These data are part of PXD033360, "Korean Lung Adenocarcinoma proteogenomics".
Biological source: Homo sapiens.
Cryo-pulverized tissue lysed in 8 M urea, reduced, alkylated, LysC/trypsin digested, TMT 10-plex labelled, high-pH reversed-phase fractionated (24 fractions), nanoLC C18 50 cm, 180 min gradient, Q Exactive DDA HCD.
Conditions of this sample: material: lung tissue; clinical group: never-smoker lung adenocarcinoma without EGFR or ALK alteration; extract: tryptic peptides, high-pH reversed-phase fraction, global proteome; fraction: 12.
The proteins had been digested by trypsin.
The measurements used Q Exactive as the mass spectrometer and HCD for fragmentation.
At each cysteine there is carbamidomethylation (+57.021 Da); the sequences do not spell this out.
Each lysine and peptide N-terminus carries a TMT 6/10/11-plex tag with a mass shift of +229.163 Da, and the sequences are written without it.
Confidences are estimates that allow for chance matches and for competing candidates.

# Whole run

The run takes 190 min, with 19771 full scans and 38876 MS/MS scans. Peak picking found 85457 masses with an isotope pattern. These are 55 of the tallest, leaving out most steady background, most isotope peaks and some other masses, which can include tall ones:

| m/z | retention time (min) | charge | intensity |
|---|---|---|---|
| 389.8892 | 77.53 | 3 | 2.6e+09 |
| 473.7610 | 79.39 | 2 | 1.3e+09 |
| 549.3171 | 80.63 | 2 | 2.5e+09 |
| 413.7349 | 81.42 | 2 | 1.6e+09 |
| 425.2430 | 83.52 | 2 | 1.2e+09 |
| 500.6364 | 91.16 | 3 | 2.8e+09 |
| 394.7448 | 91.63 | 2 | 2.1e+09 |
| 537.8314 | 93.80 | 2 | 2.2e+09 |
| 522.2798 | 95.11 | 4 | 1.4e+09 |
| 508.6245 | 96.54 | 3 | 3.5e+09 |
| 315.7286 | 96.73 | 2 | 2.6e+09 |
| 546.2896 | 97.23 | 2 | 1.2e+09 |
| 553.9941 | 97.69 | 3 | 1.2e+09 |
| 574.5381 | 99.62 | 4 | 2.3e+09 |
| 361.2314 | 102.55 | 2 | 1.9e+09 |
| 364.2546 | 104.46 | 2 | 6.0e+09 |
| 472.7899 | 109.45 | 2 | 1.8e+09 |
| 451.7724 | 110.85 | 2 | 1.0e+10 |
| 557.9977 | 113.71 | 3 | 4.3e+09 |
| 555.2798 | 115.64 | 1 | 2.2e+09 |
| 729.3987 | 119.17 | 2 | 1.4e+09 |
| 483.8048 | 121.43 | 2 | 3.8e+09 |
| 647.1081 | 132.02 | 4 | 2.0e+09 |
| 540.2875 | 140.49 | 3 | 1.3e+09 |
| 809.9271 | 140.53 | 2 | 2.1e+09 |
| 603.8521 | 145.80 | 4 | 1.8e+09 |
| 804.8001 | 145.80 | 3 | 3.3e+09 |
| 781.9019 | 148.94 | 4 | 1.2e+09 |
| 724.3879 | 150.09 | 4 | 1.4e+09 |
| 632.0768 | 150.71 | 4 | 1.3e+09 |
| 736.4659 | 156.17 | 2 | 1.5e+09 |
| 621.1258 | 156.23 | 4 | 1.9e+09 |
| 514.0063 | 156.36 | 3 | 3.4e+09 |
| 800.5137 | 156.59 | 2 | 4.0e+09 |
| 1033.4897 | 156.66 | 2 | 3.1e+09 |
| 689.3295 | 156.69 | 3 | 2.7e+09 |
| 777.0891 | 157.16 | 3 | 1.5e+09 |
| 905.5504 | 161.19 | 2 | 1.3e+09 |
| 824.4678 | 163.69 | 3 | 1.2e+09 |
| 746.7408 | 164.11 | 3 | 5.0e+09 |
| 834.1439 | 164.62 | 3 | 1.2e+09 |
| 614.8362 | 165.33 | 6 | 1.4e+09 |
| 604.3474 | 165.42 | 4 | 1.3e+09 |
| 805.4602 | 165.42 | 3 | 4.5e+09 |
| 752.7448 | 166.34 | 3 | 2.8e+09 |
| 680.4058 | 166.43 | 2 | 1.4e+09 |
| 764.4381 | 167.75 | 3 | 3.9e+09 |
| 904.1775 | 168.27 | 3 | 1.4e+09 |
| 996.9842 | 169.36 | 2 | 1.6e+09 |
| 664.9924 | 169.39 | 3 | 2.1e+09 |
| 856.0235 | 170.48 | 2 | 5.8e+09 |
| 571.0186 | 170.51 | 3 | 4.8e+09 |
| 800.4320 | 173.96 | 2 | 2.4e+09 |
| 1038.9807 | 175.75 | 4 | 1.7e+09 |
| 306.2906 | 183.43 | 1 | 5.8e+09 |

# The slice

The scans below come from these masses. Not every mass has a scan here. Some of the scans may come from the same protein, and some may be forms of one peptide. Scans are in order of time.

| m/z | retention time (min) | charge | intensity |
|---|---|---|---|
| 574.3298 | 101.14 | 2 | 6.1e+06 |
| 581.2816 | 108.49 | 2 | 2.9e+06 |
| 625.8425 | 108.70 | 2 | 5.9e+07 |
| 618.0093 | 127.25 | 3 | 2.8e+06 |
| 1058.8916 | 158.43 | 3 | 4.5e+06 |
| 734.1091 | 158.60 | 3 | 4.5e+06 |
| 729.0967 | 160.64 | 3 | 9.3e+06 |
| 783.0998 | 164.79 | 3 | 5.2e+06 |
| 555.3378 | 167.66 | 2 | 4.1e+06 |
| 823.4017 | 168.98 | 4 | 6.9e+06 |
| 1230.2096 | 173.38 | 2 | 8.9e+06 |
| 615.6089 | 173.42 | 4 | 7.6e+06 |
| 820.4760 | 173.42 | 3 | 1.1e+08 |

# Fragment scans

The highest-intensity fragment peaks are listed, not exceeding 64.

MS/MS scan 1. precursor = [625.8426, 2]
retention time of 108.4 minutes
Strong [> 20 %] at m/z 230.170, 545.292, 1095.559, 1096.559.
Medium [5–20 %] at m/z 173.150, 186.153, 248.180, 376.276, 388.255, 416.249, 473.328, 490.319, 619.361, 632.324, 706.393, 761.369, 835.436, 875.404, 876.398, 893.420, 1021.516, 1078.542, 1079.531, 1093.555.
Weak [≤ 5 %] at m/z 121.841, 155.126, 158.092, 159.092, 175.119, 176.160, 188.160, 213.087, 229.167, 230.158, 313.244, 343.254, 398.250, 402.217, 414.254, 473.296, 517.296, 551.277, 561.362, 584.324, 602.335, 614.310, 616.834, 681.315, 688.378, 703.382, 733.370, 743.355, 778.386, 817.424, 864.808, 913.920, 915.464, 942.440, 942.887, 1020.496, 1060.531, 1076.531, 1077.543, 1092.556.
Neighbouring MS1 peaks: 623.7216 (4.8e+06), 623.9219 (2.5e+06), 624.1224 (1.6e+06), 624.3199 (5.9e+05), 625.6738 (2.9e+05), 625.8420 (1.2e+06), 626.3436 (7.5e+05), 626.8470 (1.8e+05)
Putative IDs:
  NNSSENK, 0.60
What each peak is:
376.276  y1
490.319  y2
619.361  y3
706.393  y4
545.292  b3
632.324  b4
761.369  b5
875.404  b6
473.296  y2-NH3
602.335  y3-NH3
688.378  y4-H2O
614.310  b4-H2O
743.355  b5-H2O
517.296  a3
733.370  a5
616.834  p-H2O 2+
230.170  whole tag

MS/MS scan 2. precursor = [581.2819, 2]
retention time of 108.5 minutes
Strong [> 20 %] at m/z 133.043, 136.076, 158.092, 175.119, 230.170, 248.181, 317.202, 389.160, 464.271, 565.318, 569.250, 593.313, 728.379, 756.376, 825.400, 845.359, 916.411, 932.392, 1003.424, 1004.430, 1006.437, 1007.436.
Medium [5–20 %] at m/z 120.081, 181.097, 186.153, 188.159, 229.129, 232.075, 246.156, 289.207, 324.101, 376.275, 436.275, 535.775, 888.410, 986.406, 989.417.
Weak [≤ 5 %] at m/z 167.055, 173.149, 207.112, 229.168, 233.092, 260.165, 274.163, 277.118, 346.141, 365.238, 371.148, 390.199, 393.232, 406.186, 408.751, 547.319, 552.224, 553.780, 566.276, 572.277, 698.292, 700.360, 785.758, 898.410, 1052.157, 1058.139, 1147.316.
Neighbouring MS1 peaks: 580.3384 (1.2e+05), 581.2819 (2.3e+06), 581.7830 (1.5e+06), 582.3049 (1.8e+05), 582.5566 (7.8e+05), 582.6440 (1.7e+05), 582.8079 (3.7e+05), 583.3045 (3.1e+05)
Putative IDs:
  SFEYCAR, 0.99
What each peak is:
175.119  y1
246.156  y2
406.186  y3
569.250  y4
698.292  y5
845.359  y6
317.202  b1
464.271  b2
593.313  b3
756.376  b4
916.411  b5
158.092  y1-NH3
229.129  y2-NH3
389.160  y3-NH3
552.224  y4-NH3
289.207  a1
436.275  a2
565.318  a3
728.379  a4
888.410  a5
572.277  p-H2O 2+
232.075  internal CA
277.118  internal FE
324.101  internal YC
120.081  imm F
133.043  imm C(cam)
136.076  imm Y
230.170  whole tag

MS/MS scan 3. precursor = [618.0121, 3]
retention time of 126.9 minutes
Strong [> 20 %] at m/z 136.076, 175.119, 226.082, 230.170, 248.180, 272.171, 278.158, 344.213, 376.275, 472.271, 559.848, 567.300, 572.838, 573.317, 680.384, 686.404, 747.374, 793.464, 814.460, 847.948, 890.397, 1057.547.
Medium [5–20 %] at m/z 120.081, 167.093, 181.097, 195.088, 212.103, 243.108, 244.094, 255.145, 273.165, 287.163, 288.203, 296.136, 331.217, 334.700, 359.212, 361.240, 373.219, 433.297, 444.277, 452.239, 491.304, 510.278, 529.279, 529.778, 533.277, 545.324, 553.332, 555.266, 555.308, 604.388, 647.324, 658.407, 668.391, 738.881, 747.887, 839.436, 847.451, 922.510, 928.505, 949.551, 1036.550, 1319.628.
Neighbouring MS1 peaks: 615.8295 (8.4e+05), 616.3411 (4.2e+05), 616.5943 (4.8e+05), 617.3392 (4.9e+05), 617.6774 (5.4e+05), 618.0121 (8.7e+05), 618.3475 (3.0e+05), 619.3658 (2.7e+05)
Putative IDs:
  ESSVDRPTFLDK, 0.90
What each peak is:
376.275  y1
491.304  y2
604.388  y3
949.551  y6
553.332  y7 2+
359.212  b1
533.277  b3
747.374  b5
452.239  b6 2+
738.881  b11 2+
331.217  a1
120.081  imm F
230.170  whole tag

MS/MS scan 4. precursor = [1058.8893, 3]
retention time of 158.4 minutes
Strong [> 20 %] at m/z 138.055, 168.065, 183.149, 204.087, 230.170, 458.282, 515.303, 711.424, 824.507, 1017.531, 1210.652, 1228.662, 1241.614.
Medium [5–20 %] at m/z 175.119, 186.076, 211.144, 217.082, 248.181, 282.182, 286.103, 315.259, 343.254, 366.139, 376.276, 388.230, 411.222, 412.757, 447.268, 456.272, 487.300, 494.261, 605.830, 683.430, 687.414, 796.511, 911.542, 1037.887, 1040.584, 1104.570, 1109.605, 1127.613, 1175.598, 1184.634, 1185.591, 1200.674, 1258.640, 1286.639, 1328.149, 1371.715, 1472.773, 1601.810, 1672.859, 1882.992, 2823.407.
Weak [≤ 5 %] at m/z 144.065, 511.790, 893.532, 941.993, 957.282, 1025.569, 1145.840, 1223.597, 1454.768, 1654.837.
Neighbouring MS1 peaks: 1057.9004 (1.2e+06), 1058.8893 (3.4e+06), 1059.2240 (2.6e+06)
Putative IDs:
  IDGPVISESTPIAETIM(+15.99)ASSNESLVVNR, 0.99
What each peak is:
175.119  y1
388.230  y3
487.300  y4
687.414  y6
1017.531  y9
1104.570  y10
1175.598  y11
343.254  b1
458.282  b2
515.303  b3
711.424  b5
824.507  b6
911.542  b7
1040.584  b8
1127.613  b9
1228.662  b10
1258.640  y12-CH4SO
1371.715  y13-CH4SO
1472.773  y14-CH4SO
1601.810  y15-CH4SO
1672.859  y16-CH4SO
1882.992  y18-CH4SO
893.532  b7-H2O
1109.605  b9-H2O
1210.652  b10-H2O
315.259  a1
683.430  a5
796.511  a6
1200.674  a10
183.149  internal PI-CO
211.144  internal PI
217.082  internal SE
282.182  internal PIA
411.222  internal PIAE
230.170  whole tag

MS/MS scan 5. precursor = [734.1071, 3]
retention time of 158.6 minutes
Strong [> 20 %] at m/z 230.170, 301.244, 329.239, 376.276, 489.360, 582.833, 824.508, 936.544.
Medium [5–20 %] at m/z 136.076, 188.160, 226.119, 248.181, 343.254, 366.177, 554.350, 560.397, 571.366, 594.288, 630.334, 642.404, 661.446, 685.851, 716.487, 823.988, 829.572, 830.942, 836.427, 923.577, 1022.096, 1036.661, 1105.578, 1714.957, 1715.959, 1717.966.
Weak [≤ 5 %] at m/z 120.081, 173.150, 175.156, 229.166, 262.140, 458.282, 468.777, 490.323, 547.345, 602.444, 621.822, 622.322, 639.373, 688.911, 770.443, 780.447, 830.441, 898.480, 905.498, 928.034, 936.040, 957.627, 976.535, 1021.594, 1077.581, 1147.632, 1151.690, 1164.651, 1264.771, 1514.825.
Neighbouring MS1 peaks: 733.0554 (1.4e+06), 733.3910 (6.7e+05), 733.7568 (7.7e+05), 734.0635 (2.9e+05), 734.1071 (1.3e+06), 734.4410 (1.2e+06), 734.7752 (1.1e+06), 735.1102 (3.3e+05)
Putative IDs:
  VPQPERLDLVYTALK, 0.99
What each peak is:
376.276  y1
489.360  y2
560.397  y3
661.446  y4
824.508  y5
923.577  y6
1036.661  y7
1151.690  y8
1264.771  y9
823.988  y12 2+
329.239  b1
554.350  b3
780.447  b5
936.544  b6
468.777  b6 2+
1164.651  b8
582.833  b8 2+
639.373  b9 2+
688.911  b10 2+
770.443  b11 2+
928.034  y14-NH3 2+
1147.632  b8-NH3
301.244  a1
226.119  internal PQ
136.076  imm Y
230.170  whole tag

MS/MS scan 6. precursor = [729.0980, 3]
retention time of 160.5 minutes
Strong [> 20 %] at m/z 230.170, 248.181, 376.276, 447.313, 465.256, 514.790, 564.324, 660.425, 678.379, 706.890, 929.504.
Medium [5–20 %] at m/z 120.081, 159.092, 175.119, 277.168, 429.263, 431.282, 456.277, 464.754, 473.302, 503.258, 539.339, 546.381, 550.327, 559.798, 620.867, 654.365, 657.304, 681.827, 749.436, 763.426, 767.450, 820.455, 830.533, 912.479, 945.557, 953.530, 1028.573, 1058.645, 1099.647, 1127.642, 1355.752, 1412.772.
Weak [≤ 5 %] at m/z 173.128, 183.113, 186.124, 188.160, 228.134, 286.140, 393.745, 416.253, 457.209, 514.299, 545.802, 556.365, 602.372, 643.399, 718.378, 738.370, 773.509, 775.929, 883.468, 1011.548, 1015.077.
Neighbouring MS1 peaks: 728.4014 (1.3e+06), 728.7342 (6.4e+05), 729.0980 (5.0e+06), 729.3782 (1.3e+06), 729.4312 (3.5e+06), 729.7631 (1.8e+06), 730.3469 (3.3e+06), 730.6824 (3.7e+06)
Putative IDs:
  SRPPFDVVIDGLNVAK, 0.99
What each peak is:
376.276  y1
447.313  y2
546.381  y3
660.425  y4
773.509  y5
830.533  y6
945.557  y7
1058.645  y8
473.302  b2
929.504  b6
465.256  b6 2+
1028.573  b7
514.790  b7 2+
1127.642  b8
564.324  b8 2+
620.867  b9 2+
1355.752  b10
678.379  b10 2+
1412.772  b11
706.890  b11 2+
763.426  b12 2+
820.455  b13 2+
643.399  y4-NH3
456.277  b2-NH3
277.168  b3-NH3 2+
912.479  b6-NH3
1011.548  b7-NH3
1099.647  a8
228.134  internal LN
286.140  internal IDG
457.209  internal PPFD
120.081  imm F
230.170  whole tag

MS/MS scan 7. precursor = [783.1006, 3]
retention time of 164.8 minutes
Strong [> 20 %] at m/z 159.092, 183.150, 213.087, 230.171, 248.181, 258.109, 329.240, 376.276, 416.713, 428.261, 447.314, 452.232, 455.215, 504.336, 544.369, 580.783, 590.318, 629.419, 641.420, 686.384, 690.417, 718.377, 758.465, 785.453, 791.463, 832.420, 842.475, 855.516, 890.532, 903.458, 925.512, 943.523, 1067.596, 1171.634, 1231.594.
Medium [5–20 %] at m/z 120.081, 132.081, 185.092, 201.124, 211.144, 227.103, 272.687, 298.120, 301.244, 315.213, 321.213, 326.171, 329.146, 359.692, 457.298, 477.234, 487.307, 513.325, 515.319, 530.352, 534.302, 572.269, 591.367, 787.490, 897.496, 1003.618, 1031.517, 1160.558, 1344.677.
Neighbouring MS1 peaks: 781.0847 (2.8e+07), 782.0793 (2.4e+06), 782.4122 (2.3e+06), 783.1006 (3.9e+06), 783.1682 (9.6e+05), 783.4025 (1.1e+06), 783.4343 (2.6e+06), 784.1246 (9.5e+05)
Putative IDs:
  CSLQNAQEALIVTWQK, 0.99
What each peak is:
376.276  y1
504.336  y2
690.417  y3
791.463  y4
890.532  y5
1003.618  y6
477.234  b2
590.318  b3
718.377  b4
832.420  b5
903.458  b6
1031.517  b7
1160.558  b8
1231.594  b9
1344.677  b10
487.307  y2-NH3
329.146  internal AQE
159.092  imm W
230.171  whole tag

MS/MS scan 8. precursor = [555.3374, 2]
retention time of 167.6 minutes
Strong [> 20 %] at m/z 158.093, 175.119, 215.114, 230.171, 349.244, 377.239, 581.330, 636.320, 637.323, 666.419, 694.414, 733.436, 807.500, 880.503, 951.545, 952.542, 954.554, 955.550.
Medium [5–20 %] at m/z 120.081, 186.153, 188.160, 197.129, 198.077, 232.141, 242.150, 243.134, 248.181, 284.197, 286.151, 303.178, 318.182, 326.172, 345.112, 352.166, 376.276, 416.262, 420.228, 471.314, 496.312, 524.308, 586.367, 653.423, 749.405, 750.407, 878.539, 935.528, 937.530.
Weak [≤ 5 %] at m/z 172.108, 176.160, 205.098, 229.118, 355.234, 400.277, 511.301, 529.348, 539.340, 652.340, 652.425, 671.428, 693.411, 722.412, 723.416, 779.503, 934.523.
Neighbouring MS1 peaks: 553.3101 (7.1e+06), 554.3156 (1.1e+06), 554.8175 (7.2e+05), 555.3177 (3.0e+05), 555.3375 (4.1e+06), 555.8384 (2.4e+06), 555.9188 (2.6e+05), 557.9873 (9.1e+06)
Putative IDs:
  FFGLLAGR, 0.99
What each peak is:
175.119  y1
232.141  y2
303.178  y3
416.262  y4
529.348  y5
586.367  y6
733.436  y7
377.239  b1
524.308  b2
581.330  b3
694.414  b4
807.500  b5
878.539  b6
158.093  y1-NH3
215.114  y2-NH3
286.151  y3-NH3
349.244  a1
496.312  a2
666.419  a4
779.503  a5
242.150  internal LAG
284.197  internal GLL
318.182  internal FGL
355.234  internal GLLA
120.081  imm F
230.171  whole tag

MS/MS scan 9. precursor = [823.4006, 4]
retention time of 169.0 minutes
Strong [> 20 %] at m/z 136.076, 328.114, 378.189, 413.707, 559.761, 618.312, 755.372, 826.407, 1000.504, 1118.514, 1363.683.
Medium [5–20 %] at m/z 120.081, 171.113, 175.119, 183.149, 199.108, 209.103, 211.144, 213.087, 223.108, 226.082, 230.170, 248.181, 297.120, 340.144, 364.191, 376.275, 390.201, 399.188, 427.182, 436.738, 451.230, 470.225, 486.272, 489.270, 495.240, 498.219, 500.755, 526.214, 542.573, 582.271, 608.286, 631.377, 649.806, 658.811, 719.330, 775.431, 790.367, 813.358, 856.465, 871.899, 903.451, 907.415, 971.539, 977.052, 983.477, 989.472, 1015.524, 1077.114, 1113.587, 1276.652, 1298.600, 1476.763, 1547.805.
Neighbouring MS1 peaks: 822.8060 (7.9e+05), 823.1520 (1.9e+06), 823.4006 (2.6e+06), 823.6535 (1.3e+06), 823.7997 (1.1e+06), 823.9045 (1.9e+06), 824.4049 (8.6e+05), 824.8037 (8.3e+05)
Putative IDs:
  CVEHAYEPTPDDVAISYLPLAHMFER isolated at M+1, 0.99
What each peak is:
175.119  y1
451.230  y3
582.271  y4
719.330  y5
790.367  y6
903.451  y7
1000.504  y8
500.755  y8 2+
1113.587  y9
1276.652  y10
1363.683  y11
1476.763  y12
1547.805  y13
390.201  b1
489.270  b2
618.312  b3
755.372  b4
378.189  b4 2+
826.407  b5
413.707  b5 2+
989.472  b6
495.240  b6 2+
1118.514  b7
559.761  b7 2+
608.286  b8 2+
658.811  b9 2+
871.899  b13 2+
907.415  b14 2+
983.477  y8-NH3
1298.600  b9-H2O
649.806  b9-H2O 2+
813.358  b12-H2O 2+
171.113  internal VA
183.149  internal LP-CO
199.108  internal PT
209.103  internal HA
211.144  internal LP
213.087  internal PD
328.114  internal PDD
340.144  internal AHM
427.182  internal PDDV
498.219  internal PDDVA
526.214  internal PTPDD
120.081  imm F
136.076  imm Y
230.170  whole tag

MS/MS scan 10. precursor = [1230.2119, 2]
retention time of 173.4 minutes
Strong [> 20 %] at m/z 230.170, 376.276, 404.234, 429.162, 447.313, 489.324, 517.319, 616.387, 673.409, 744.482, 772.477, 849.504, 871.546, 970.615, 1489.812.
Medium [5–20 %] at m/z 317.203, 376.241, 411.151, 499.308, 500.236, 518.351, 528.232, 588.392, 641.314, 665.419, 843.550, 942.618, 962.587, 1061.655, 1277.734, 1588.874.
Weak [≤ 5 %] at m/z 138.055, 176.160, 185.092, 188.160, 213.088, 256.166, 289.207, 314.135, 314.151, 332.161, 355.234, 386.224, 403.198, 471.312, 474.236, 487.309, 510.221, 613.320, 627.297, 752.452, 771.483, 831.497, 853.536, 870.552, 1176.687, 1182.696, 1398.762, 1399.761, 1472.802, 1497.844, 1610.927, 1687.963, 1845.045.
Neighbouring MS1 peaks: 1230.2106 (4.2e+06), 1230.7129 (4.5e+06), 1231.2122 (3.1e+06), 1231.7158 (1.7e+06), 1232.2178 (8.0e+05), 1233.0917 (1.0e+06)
Putative IDs:
  SSLVGVVVPDTDVLPSFAAK, 0.99
What each peak is:
376.276  y1
447.313  y2
518.351  y3
665.419  y4
752.452  y5
849.504  y6
962.587  y7
1061.655  y8
1176.687  y9
1277.734  y10
1489.812  y12
1588.874  y13
1687.963  y14
317.203  b1
404.234  b2
517.319  b3
616.387  b4
673.409  b5
772.477  b6
871.546  b7
970.615  b8
1182.696  b10
1398.762  b12
1497.844  b13
1610.927  b14
831.497  y6-H2O
386.224  b2-H2O
499.308  b3-H2O
853.536  b7-H2O
289.207  a1
376.241  a2
489.324  a3
588.392  a4
744.482  a6
843.550  a7
942.618  a8
185.092  internal PS
213.088  internal PD
256.166  internal VGV
314.135  internal PDT
314.151  internal PSF-H2O
332.161  internal PSF
355.234  internal VGVV
403.198  internal PSFA
429.162  internal PDTD
474.236  internal PSFAA
528.232  internal PDTDV
641.314  internal PDTDVL
230.170  whole tag
1399.761  b12 isotope

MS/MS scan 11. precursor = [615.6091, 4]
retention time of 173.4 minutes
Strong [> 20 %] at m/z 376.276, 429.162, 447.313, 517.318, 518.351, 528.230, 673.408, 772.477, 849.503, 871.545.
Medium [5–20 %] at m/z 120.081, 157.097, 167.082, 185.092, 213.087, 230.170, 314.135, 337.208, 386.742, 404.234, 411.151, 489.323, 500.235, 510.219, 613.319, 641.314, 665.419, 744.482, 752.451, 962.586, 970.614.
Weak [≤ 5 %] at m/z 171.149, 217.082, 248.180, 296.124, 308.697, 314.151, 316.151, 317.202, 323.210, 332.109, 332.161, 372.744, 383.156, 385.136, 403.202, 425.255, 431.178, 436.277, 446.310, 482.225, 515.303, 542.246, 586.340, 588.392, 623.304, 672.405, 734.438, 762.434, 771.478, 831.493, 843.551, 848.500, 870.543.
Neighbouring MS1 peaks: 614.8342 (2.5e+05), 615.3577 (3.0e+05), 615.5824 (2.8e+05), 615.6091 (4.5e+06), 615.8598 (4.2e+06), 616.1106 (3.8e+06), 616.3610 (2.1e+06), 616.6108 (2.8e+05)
The same neutral mass as scan 10, in a different charge state and at about the same time. The peaks in common include scan 10's b8, y1, y2, y3, y4, y5, y6 and y7.
Putative IDs:
  SSLVGVVVPDTDVLPSFAAK, 0.99
What each peak is:
376.276  y1
447.313  y2
518.351  y3
665.419  y4
752.451  y5
849.503  y6
425.255  y6 2+
962.586  y7
317.202  b1
404.234  b2
517.318  b3
673.408  b5
772.477  b6
871.545  b7
970.614  b8
734.438  y5-H2O
831.493  y6-H2O
489.323  a3
744.482  a6
843.551  a7
157.097  internal VG
167.082  internal PS-H2O
185.092  internal PS
213.087  internal PD
217.082  internal DT
296.124  internal PDT-H2O
314.135  internal PDT
314.151  internal PSF-H2O
316.151  internal TDV
332.109  internal DTD
332.161  internal PSF
429.162  internal PDTD
431.178  internal DTDV
528.230  internal PDTDV
641.314  internal PDTDVL
120.081  imm F
230.170  whole tag

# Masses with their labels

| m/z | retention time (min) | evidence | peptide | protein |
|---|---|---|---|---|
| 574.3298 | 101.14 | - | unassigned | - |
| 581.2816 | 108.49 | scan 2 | SFEYCAR | RHOT1 |
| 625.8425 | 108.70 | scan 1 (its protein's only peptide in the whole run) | NNSSENK (uncertain) | ZNF804B, if the peptide is right (rests on one peptide) |
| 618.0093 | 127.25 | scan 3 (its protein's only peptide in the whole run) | ESSVDRPTFLDK | TNRC6C (rests on one peptide) |
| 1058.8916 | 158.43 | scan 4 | IDGPVISESTPIAETIM(+15.99)ASSNESLVVNR | TMPO |
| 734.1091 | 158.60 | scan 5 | VPQPERLDLVYTALK | RIPOR1 |
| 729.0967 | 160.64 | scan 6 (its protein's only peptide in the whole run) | SRPPFDVVIDGLNVAK | PRORP (rests on one peptide) |
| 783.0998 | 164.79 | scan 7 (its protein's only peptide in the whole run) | CSLQNAQEALIVTWQK | CD200 (rests on one peptide) |
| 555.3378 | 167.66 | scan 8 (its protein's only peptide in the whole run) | FFGLLAGR | CWC22 (rests on one peptide) |
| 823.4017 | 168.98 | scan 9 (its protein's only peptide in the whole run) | CVEHAYEPTPDDVAISYLPLAHMFER isolated at M+1 | ACSL5 (rests on one peptide) |
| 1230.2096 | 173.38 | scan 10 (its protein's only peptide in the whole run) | SSLVGVVVPDTDVLPSFAAK | ACSL5 (rests on one peptide) |
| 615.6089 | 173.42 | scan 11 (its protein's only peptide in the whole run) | SSLVGVVVPDTDVLPSFAAK | ACSL5 (rests on one peptide) |
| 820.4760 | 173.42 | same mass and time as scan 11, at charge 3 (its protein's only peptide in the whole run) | SSLVGVVVPDTDVLPSFAAK | ACSL5 (rests on one peptide) |

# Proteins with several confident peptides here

- Scans 9, 10 and 11: 2 peptides of Long-chain-fatty-acid--CoA ligase 5 (ACSL5, Q9ULC5). These scans cover residues 288-313 and 580-599 of its 683 residues.